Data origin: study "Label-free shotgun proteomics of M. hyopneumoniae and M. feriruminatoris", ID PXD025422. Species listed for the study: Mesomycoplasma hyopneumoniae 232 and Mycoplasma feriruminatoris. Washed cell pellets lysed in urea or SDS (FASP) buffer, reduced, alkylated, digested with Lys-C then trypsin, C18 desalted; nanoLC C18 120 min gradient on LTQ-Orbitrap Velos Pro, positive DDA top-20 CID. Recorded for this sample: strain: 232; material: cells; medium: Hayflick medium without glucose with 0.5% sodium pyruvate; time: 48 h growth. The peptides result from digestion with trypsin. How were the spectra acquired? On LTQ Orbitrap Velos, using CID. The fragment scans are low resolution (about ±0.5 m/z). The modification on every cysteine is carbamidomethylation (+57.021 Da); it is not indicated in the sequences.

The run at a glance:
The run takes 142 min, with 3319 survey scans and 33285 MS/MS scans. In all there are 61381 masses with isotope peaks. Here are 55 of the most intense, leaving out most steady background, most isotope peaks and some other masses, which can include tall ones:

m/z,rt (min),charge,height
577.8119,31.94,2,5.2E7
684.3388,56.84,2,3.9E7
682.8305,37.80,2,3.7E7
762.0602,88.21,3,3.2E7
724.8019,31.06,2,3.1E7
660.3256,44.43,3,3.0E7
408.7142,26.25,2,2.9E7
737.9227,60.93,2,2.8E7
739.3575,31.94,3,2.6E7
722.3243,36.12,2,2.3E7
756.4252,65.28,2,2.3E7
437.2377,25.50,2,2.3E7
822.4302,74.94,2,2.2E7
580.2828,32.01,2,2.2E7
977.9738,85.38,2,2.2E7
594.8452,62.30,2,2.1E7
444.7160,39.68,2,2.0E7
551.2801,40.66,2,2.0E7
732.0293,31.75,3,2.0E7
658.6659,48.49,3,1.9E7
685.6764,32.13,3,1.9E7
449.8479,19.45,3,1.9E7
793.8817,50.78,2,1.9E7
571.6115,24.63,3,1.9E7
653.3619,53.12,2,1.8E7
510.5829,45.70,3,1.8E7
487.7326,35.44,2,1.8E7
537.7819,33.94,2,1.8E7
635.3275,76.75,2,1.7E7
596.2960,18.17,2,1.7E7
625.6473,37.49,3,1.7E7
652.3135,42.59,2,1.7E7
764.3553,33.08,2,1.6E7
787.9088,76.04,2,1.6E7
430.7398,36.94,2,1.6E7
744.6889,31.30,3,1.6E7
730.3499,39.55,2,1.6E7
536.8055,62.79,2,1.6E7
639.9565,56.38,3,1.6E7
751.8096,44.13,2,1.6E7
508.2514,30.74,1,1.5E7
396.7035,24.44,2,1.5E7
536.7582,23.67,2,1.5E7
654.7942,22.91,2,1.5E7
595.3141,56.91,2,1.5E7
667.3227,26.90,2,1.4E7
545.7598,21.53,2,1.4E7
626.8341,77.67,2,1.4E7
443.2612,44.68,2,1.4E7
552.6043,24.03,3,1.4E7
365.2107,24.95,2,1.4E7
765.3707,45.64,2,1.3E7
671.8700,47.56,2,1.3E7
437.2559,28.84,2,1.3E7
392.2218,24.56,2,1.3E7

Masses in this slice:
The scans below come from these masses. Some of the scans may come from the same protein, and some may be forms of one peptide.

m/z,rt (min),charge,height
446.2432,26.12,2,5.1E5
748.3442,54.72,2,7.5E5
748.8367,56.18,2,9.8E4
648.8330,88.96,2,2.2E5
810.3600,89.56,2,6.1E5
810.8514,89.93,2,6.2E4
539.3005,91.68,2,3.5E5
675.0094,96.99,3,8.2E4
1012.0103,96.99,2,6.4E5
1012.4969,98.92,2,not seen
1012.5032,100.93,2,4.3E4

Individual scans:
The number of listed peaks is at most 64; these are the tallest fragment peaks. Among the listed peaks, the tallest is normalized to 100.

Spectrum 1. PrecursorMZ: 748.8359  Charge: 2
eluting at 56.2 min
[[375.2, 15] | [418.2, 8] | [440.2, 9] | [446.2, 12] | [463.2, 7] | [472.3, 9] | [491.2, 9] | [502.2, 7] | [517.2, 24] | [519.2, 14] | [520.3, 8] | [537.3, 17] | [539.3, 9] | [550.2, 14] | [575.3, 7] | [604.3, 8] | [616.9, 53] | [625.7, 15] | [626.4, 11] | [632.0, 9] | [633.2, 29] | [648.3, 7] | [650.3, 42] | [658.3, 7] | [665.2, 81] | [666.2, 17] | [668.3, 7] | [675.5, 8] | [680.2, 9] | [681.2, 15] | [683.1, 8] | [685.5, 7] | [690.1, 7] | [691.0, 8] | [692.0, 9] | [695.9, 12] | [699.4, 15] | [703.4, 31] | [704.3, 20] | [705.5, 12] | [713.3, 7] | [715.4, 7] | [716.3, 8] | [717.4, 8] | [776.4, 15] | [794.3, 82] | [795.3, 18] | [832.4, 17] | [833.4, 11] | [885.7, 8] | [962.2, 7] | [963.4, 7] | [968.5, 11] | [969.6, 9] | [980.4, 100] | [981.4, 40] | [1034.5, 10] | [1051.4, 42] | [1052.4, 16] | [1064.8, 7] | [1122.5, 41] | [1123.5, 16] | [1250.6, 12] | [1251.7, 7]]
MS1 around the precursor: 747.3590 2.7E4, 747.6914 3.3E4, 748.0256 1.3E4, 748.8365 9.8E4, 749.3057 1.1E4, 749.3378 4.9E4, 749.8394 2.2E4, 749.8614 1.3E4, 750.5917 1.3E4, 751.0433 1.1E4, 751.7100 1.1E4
Assigned peaks: 463.2 [y4] | 550.2 [y5] | 665.2 [y6] | 794.3 [y7] | 980.4 [y8] | 1051.4 [y9] | 1122.5 [y10] | 1250.6 [y11] | 625.7 [y11 2+] | 699.4 [y12 2+] | 375.2 [b3] | 446.2 [b4] | 517.2 [b5] | 703.4 [b6] | 832.4 [b7] | 1034.5 [b9] | 648.3 [y6-NH3] | 962.2 [y8-H2O] | 616.9 [y11-H2O 2+] | 685.5 [b6-H2O] | 418.2 [a4] | 666.2 [y6 iso1] | 795.3 [y7 iso1] | 833.4 [b7 iso1] | 981.4 [y8 iso1] | 1052.4 [y9 iso1] | 1123.5 [y10 iso1] | 1251.7 [y11 iso1]
Best candidate: VFQAAWEN(deam)SNSDK
Probability: 0.98

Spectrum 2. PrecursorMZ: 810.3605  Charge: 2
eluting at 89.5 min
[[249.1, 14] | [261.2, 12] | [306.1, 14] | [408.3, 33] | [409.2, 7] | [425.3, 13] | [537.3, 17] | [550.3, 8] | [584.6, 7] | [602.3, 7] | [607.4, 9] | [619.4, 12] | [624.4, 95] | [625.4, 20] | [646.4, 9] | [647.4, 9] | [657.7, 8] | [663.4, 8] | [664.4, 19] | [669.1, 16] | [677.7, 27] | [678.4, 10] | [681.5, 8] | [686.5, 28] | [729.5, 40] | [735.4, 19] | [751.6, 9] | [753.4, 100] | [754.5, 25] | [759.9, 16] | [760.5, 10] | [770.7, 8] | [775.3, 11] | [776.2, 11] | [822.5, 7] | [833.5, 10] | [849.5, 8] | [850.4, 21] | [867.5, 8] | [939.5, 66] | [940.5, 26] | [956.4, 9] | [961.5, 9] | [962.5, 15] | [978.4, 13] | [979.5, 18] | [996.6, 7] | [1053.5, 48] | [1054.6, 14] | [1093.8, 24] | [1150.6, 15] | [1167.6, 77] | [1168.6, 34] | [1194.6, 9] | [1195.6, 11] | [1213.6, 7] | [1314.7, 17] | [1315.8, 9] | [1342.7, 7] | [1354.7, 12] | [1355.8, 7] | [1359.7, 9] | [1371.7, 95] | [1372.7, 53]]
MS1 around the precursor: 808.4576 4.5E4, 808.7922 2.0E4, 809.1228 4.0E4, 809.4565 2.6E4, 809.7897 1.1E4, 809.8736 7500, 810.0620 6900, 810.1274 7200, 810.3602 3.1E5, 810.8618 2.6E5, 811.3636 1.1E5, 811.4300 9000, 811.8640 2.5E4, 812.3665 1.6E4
Assigned peaks: 261.2 [y2] | 408.3 [y3] | 537.3 [y4] | 624.4 [y5] | 753.4 [y6] | 939.5 [y7] | 1053.5 [y8] | 1167.6 [y9] | 584.6 [y9 2+] | 1314.7 [y10] | 1371.7 [y11] | 686.5 [y11 2+] | 759.9 [y12 2+] | 249.1 [b2] | 306.1 [b3] | 681.5 [b6] | 867.5 [b7] | 996.6 [b8] | 1359.7 [b11] | 607.4 [y5-NH3] | 735.4 [y6-H2O] | 1150.6 [y9-NH3] | 550.3 [b5-NH3] | 663.4 [b6-H2O] | 664.4 [b6-NH3] | 850.4 [b7-NH3] | 978.4 [b8-H2O] | 979.5 [b8-NH3] | 1194.6 [b10-H2O] | 1195.6 [b10-NH3] | 1342.7 [b11-NH3] | 425.3 [a4] | 409.2 [y3 iso1] | 625.4 [y5 iso1] | 754.5 [y6 iso1] | 940.5 [y7 iso1] | 1054.6 [y8 iso1] | 1168.6 [y9 iso1] | 1315.8 [y10 iso1] | 1372.7 [y11 iso1]
Best candidate: TFGFNNWESEFNK
Probability: 0.99

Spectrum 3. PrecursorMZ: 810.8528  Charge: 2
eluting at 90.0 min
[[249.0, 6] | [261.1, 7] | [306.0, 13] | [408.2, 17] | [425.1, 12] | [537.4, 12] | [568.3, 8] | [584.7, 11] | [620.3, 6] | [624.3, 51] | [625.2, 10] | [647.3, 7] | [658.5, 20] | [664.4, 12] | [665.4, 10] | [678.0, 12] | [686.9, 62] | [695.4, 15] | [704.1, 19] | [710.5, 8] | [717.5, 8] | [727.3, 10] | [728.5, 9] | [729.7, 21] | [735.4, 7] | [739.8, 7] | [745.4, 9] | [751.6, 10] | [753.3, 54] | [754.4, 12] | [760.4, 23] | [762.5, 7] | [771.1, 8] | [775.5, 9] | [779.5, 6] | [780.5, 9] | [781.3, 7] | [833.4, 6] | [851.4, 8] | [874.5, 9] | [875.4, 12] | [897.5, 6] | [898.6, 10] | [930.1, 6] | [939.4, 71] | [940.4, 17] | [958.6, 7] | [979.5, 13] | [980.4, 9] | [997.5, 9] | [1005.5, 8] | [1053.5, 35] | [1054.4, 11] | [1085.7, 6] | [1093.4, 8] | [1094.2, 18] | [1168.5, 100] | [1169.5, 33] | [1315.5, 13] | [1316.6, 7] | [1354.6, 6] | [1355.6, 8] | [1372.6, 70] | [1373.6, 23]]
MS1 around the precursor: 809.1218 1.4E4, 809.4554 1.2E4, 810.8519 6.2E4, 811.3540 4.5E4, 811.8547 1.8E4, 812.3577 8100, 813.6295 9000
Compared with scan 2, this peptide measures about 0.98 Da heavier. Recurring here: that scan's y3, y4, y5, y6, y7, y8, y9 2+ and y11 2+.
Assigned peaks: 261.1 [y2] | 408.2 [y3] | 537.4 [y4] | 624.3 [y5] | 753.3 [y6] | 939.4 [y7] | 1053.5 [y8] | 1168.5 [y9] | 584.7 [y9 2+] | 1315.5 [y10] | 658.5 [y10 2+] | 1372.6 [y11] | 686.9 [y11 2+] | 760.4 [y12 2+] | 249.0 [b2] | 306.0 [b3] | 568.3 [b5] | 997.5 [b8] | 735.4 [y6-H2O] | 1354.6 [y11-H2O] | 1355.6 [y11-NH3] | 851.4 [b7-NH3] | 625.2 [y5 iso1] | 754.4 [y6 iso1] | 940.4 [y7 iso1] | 1054.4 [y8 iso1] | 1169.5 [y9 iso1] | 1316.6 [y10 iso1] | 1373.6 [y11 iso1]
Best candidate: TFGFN(deam)NWESEFNK
Probability: 0.95

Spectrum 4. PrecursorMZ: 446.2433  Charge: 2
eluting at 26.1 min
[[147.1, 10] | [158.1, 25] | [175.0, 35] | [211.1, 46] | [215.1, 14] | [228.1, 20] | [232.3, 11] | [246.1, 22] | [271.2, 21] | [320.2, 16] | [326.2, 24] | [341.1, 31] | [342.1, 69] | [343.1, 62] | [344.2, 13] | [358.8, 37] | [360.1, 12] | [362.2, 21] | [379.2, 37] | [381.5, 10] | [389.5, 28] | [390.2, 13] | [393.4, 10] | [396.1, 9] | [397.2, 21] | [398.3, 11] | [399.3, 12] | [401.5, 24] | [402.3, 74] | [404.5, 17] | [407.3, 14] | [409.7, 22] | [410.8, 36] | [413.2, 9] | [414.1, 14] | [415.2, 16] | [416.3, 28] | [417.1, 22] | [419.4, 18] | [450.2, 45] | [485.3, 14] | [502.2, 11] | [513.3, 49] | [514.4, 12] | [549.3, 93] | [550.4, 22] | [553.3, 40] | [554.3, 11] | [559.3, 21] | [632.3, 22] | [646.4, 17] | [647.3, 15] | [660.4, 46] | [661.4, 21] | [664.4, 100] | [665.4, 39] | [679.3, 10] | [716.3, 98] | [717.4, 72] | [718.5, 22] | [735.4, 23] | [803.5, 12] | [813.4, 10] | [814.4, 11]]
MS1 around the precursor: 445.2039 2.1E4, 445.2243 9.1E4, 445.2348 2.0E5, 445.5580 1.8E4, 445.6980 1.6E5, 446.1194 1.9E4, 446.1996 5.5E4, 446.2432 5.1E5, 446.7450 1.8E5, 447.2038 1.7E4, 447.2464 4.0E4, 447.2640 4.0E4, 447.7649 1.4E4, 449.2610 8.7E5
Assigned peaks: 175.0 [y1] | 232.3 [y2] | 379.2 [y3] | 450.2 [y4] | 549.3 [y5] | 664.4 [y6] | 410.8 [y7 2+] | 228.1 [b2] | 513.3 [b5] | 660.4 [b6] | 158.1 [y1-NH3] | 215.1 [y2-NH3] | 362.2 [y3-NH3] | 646.4 [y6-H2O] | 211.1 [b2-NH3] | 326.2 [b3-NH3] | 514.4 [b5 iso1] | 550.4 [y5 iso1] | 661.4 [b6 iso1] | 665.4 [y6 iso1]
Best candidate: ARDVAFGR
Probability: 0.99

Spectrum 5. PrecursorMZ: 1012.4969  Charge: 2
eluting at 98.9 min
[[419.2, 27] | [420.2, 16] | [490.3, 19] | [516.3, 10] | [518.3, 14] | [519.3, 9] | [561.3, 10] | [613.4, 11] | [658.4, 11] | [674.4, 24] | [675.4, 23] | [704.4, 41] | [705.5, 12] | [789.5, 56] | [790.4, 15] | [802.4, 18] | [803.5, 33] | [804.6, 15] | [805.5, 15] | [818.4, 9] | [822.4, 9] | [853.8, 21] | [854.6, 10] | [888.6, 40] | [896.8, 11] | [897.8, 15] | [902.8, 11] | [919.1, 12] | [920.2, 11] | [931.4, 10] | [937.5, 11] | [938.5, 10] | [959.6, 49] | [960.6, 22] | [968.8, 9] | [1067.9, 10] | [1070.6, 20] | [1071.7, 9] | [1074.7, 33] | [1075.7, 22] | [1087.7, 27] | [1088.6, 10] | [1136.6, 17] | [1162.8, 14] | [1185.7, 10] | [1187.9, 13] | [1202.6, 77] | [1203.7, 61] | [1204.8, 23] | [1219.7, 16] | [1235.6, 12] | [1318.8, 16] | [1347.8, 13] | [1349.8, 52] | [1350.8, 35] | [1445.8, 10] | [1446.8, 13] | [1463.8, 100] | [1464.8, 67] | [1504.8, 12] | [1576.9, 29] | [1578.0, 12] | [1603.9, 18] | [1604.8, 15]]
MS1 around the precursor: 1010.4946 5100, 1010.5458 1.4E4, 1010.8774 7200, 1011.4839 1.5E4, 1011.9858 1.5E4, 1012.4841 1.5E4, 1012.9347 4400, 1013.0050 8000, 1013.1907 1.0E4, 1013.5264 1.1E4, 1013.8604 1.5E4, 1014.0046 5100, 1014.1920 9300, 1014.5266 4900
Assigned peaks: 490.3 [y4] | 674.4 [y6] | 789.5 [y7] | 888.6 [y8] | 959.6 [y9] | 1087.7 [y10] | 1202.6 [y11] | 1349.8 [y12] | 1463.8 [y13] | 1576.9 [y14] | 561.3 [b5] | 675.4 [b6] | 822.4 [b7] | 937.5 [b8] | 1136.6 [b10] | 1235.6 [b11] | 1445.8 [y13-H2O] | 658.4 [b6-NH3] | 790.4 [y7 iso1] | 960.6 [y9 iso1] | 1088.6 [y10 iso1] | 1203.7 [y11 iso1] | 1350.8 [y12 iso1] | 1464.8 [y13 iso1] | 1578.0 [y14 iso1]
Best candidate: FN(deam)NAINFDQAVDALTIEK
Probability: 0.55
Could also be: FNN(deam)AINFDQAVDALTIEK, 0.35
These differ only in where the modification sits.

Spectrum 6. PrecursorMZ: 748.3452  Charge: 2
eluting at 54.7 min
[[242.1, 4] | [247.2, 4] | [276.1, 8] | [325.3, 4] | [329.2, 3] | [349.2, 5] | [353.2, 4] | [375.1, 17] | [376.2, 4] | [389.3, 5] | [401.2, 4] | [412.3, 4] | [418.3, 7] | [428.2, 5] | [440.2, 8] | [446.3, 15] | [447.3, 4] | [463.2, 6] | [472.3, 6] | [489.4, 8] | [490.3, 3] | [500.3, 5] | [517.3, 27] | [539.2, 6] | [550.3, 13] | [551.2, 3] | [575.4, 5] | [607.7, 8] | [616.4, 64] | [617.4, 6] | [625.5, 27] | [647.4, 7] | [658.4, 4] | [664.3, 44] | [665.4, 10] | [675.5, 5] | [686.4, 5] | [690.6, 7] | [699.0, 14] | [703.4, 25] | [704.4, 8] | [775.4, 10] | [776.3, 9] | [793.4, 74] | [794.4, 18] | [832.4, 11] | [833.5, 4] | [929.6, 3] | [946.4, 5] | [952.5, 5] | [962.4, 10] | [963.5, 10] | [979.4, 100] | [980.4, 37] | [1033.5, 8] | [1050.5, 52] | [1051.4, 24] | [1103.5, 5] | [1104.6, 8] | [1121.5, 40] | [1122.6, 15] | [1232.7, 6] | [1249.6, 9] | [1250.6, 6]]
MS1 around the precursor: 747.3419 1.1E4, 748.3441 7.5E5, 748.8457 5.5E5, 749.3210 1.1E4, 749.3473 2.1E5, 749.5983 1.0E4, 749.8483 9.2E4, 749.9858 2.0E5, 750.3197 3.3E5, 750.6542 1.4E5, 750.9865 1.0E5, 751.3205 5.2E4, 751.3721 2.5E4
Relative to scan 1, the neutral mass is about 0.98 Da lighter. The peaks in common include scan 1's b4, b5, b6, b7, y4, y5, y11 2+ and y12 2+.
Assigned peaks: 349.2 [y3] | 463.2 [y4] | 550.3 [y5] | 664.3 [y6] | 793.4 [y7] | 979.4 [y8] | 1050.5 [y9] | 1121.5 [y10] | 1249.6 [y11] | 625.5 [y11 2+] | 699.0 [y12 2+] | 247.2 [b2] | 375.1 [b3] | 446.3 [b4] | 517.3 [b5] | 703.4 [b6] | 832.4 [b7] | 946.4 [b8] | 1033.5 [b9] | 647.4 [y6-NH3] | 775.4 [y7-H2O] | 962.4 [y8-NH3] | 1103.5 [y10-H2O] | 1104.6 [y10-NH3] | 616.4 [y11-H2O 2+] | 428.2 [b4-H2O] | 500.3 [b5-NH3] | 686.4 [b6-NH3] | 929.6 [b8-NH3] | 418.3 [a4] | 489.4 [a5] | 376.2 [b3 iso1] | 447.3 [b4 iso1] | 551.2 [y5 iso1] | 665.4 [y6 iso1] | 704.4 [b6 iso1] | 794.4 [y7 iso1] | 833.5 [b7 iso1] | 980.4 [y8 iso1] | 1051.4 [y9 iso1] | 1122.6 [y10 iso1] | 1250.6 [y11 iso1]
Best candidate: VFQAAWENSNSDK
Probability: 0.99

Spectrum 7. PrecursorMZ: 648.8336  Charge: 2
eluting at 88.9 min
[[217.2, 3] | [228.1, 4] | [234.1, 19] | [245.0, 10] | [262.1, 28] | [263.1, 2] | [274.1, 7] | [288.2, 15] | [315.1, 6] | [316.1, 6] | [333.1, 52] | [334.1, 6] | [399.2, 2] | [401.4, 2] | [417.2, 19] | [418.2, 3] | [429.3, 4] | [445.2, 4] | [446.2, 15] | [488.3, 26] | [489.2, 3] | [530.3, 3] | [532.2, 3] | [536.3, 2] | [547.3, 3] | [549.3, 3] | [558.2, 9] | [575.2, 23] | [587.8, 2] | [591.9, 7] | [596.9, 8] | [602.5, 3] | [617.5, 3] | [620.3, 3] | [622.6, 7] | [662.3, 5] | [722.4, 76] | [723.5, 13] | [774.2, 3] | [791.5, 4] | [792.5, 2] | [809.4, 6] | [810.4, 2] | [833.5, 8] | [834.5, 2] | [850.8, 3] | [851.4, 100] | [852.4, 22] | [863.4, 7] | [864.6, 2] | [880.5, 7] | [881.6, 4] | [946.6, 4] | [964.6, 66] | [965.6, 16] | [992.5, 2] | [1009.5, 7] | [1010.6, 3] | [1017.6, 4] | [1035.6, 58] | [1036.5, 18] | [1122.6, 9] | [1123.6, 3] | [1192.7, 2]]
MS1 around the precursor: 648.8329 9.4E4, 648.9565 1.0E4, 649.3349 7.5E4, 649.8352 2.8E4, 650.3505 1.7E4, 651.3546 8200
Assigned peaks: 288.2 [y2] | 417.2 [y3] | 488.3 [y4] | 722.4 [y6] | 851.4 [y7] | 964.6 [y8] | 1035.6 [y9] | 591.9 [y10 2+] | 262.1 [b2] | 333.1 [b3] | 446.2 [b4] | 575.2 [b5] | 662.3 [b6] | 809.4 [b7] | 880.5 [b8] | 1009.5 [b9] | 1122.6 [b10] | 399.2 [y3-H2O] | 833.5 [y7-H2O] | 946.6 [y8-H2O] | 1017.6 [y9-H2O] | 245.0 [b2-NH3] | 315.1 [b3-H2O] | 316.1 [b3-NH3] | 429.3 [b4-NH3] | 558.2 [b5-NH3] | 791.5 [b7-H2O] | 863.4 [b8-NH3] | 992.5 [b9-NH3] | 234.1 [a2] | 547.3 [a5] | 489.2 [y4 iso1] | 723.5 [y6 iso1] | 810.4 [b7 iso1] | 852.4 [y7 iso1] | 864.6 [b8-NH3 iso1] | 881.6 [b8 iso1] | 965.6 [y8 iso1] | 1010.6 [b9 iso1] | 1036.5 [y9 iso1] | 1123.6 [b10 iso1]
Best candidate: NFALESFAEIR
Probability: 0.99

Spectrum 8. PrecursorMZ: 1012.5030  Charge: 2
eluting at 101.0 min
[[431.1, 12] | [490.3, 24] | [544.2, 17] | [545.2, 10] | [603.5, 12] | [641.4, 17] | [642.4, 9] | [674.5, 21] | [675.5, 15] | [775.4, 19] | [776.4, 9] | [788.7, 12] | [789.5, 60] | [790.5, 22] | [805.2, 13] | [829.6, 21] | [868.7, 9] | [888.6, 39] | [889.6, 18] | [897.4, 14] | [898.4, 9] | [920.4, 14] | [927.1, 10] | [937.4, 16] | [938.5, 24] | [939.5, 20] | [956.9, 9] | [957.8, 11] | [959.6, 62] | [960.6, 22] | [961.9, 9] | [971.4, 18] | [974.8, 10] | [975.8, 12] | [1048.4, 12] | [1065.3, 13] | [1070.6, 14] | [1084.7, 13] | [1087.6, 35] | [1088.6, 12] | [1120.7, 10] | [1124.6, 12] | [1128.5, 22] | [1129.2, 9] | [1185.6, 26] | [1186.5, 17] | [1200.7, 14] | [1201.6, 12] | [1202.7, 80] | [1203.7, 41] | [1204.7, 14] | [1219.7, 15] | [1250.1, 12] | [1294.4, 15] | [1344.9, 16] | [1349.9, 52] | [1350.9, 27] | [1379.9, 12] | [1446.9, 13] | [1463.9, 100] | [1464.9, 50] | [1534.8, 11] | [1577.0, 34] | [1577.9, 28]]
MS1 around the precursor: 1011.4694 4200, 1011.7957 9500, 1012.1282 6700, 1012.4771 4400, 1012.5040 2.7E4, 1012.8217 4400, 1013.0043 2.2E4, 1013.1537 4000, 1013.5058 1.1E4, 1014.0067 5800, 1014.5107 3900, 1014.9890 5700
Assigned peaks: 490.3 [y4] | 603.5 [y5] | 674.5 [y6] | 789.5 [y7] | 888.6 [y8] | 959.6 [y9] | 1087.6 [y10] | 1202.7 [y11] | 1349.9 [y12] | 1463.9 [y13] | 1577.0 [y14] | 937.4 [b8] | 1534.8 [b14] | 1070.6 [y10-NH3] | 1185.6 [y11-NH3] | 1446.9 [y13-NH3] | 431.1 [b4-NH3] | 920.4 [b8-NH3] | 544.2 [b5-NH3 or y10 2+] | 790.5 [y7 iso1] | 889.6 [y8 iso1] | 960.6 [y9 iso1] | 1088.6 [y10 iso1] | 1186.5 [y11-NH3 iso1] | 1203.7 [y11 iso1] | 1350.9 [y12 iso1] | 1464.9 [y13 iso1] | 1577.9 [y14 iso1]
Best candidate: FN(deam)NAINFDQAVDALTIEK
Probability: 0.60
Could also be: FNN(deam)AINFDQAVDALTIEK, 0.25; FNNAIN(deam)FDQAVDALTIEK, 0.10
These differ only in where the modification sits.

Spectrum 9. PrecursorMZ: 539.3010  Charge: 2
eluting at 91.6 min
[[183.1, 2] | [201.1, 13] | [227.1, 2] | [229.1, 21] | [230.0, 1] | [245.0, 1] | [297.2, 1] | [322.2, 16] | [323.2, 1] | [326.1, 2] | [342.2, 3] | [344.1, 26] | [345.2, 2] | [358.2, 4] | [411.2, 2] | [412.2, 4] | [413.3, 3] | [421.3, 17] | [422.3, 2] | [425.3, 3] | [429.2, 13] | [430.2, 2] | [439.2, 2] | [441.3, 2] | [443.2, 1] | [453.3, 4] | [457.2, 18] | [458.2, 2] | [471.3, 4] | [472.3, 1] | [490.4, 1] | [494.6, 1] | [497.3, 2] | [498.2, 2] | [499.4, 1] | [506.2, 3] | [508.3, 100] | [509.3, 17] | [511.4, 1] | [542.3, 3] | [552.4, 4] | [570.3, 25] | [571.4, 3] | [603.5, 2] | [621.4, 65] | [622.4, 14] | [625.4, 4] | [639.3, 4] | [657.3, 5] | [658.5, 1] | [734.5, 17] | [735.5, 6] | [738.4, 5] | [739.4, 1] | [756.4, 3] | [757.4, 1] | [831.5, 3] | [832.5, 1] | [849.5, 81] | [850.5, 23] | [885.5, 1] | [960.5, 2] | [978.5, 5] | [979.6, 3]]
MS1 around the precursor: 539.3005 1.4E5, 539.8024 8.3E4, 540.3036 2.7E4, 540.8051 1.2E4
Assigned peaks: 322.2 [y2] | 421.3 [y3] | 508.3 [y4] | 621.4 [y5] | 734.5 [y6] | 849.5 [y7] | 425.3 [y7 2+] | 978.5 [y8] | 229.1 [b2] | 344.1 [b3] | 457.2 [b4] | 570.3 [b5] | 657.3 [b6] | 756.4 [b7] | 831.5 [y7-H2O] | 552.4 [b5-H2O] | 639.3 [b6-H2O] | 738.4 [b7-H2O] | 201.1 [a2] | 429.2 [a4] | 542.3 [a5] | 422.3 [y3 iso1] | 458.2 [b4 iso1] | 509.3 [y4 iso1] | 571.4 [b5 iso1] | 622.4 [y5 iso1] | 658.5 [b6 iso1] | 735.5 [y6 iso1] | 739.4 [b7-H2O iso1] | 757.4 [b7 iso1] | 850.5 [y7 iso1] | 979.6 [y8 iso1]
Best candidate: VEDLLSVFR
Probability: 0.99

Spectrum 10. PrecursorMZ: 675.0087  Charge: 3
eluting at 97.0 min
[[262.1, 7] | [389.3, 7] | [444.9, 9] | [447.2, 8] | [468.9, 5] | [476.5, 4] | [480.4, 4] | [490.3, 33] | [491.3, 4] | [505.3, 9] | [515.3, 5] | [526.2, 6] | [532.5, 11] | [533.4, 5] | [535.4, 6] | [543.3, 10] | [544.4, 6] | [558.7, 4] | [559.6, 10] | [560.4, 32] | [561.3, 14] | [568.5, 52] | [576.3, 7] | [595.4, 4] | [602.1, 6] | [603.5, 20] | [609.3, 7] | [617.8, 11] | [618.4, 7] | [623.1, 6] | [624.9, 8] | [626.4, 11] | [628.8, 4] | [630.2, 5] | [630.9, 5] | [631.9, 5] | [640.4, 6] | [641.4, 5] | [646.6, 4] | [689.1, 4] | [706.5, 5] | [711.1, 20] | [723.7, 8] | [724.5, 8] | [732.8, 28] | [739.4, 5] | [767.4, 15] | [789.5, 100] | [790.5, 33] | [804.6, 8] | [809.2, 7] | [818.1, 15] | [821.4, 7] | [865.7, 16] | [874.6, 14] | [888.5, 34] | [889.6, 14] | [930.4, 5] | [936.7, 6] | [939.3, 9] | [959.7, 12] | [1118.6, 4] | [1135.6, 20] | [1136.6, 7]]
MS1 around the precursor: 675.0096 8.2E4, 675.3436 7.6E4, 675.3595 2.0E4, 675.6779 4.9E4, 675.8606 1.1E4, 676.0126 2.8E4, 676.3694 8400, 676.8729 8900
Assigned peaks: 389.3 [y3] | 490.3 [y4] | 603.5 [y5] | 789.5 [y7] | 888.5 [y8] | 444.9 [y8 2+] | 959.7 [y9] | 480.4 [y9 2+] | 602.1 [y11 2+] | 732.8 [y13 2+] | 262.1 [b2] | 447.2 [b4] | 560.4 [b5] | 821.4 [b7] | 1135.6 [b10] | 568.5 [b10 2+] | 617.8 [b11 2+] | 711.1 [b13 2+] | 767.4 [b14 2+] | 818.1 [b15 2+] | 874.6 [b16 2+] | 939.3 [b17 2+] | 543.3 [b5-NH3] | 1118.6 [b10-NH3] | 559.6 [b10-H2O 2+] | 865.7 [b16-H2O 2+] | 491.3 [y4 iso1] | 561.3 [b5 iso1] | 790.5 [y7 iso1] | 889.6 [y8 iso1] | 1136.6 [b10 iso1]
Best candidate: FNNAINFDQAVDALTIEK
Probability: 0.99

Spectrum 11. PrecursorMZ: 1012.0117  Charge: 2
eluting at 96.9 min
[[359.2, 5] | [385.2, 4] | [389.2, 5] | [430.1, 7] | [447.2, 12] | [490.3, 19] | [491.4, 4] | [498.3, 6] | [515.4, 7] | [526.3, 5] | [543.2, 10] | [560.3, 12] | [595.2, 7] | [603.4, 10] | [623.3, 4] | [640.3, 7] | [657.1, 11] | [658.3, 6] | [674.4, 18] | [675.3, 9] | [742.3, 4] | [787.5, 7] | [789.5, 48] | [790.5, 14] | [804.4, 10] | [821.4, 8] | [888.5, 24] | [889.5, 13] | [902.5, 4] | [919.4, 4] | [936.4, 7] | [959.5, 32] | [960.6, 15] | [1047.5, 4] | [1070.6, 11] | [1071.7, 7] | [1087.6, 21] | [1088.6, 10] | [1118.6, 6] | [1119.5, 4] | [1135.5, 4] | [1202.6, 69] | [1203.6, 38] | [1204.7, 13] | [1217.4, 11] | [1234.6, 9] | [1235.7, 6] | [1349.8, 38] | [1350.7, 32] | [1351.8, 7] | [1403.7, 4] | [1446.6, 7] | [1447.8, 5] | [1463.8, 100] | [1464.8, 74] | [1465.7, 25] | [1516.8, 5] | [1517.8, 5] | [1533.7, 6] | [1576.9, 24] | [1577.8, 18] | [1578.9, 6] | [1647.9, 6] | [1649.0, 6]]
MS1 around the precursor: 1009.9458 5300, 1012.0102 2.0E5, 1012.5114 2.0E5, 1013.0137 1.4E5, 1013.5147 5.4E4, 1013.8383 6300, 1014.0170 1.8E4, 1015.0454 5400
Same neutral mass as scan 10, at another charge and at about the same time. Recurring here: scan 10's b7, b10, y3, y4, y5, y7, y8 and y9.
Assigned peaks: 389.2 [y3] | 490.3 [y4] | 603.4 [y5] | 789.5 [y7] | 888.5 [y8] | 959.5 [y9] | 1087.6 [y10] | 1202.6 [y11] | 1349.8 [y12] | 1463.8 [y13] | 1576.9 [y14] | 1647.9 [y15] | 447.2 [b4] | 560.3 [b5] | 821.4 [b7] | 936.4 [b8] | 1135.5 [b10] | 1234.6 [b11] | 1533.7 [b14] | 1070.6 [y10-NH3] | 359.2 [b3-NH3] | 430.1 [b4-NH3] | 543.2 [b5-NH3] | 804.4 [b7-NH3] | 919.4 [b8-NH3] | 1047.5 [b9-NH3] | 1118.6 [b10-NH3] | 1403.7 [b13-NH3] | 1516.8 [b14-NH3] | 674.4 [b6 or y6] | 491.4 [y4 iso1] | 790.5 [y7 iso1] | 889.5 [y8 iso1] | 960.6 [y9 iso1] | 1071.7 [y10-NH3 iso1] | 1088.6 [y10 iso1] | 1119.5 [b10-NH3 iso1] | 1203.6 [y11 iso1] | 1235.7 [b11 iso1] | 1350.7 [y12 iso1] | 1464.8 [y13 iso1] | 1517.8 [b14-NH3 iso1] | 1577.8 [y14 iso1] | 1649.0 [y15 iso1]
Best candidate: FNNAINFDQAVDALTIEK
Probability: 0.99

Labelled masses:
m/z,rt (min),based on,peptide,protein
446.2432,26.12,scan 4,ARDVAFGR,mhp363
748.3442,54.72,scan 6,VFQAAWENSNSDK,mhp363
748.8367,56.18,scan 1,VFQAAWEN(deam)SNSDK,mhp363
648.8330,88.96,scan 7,NFALESFAEIR,mhp363
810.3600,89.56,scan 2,TFGFNNWESEFNK,mhp363
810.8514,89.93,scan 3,TFGFN(deam)NWESEFNK,mhp363
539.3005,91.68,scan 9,VEDLLSVFR,mhp363
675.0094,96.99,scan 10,FNNAINFDQAVDALTIEK,mhp363
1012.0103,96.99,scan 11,FNNAINFDQAVDALTIEK,mhp363
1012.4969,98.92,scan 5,FN(deam)NAINFDQAVDALTIEK (site uncertain),mhp363
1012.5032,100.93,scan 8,FN(deam)NAINFDQAVDALTIEK (site uncertain),mhp363

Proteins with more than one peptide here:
- Scans 1, 2, 3, 4, 5, 6, 7, 8, 9, 10 and 11: 6 peptides of Membrane protein P80 (mhp363, Q600U1, Mesomycoplasma hyopneumoniae). These scans cover residues 87-95, 126-138, 145-155, 172-184 and 192-217 of its 701 residues.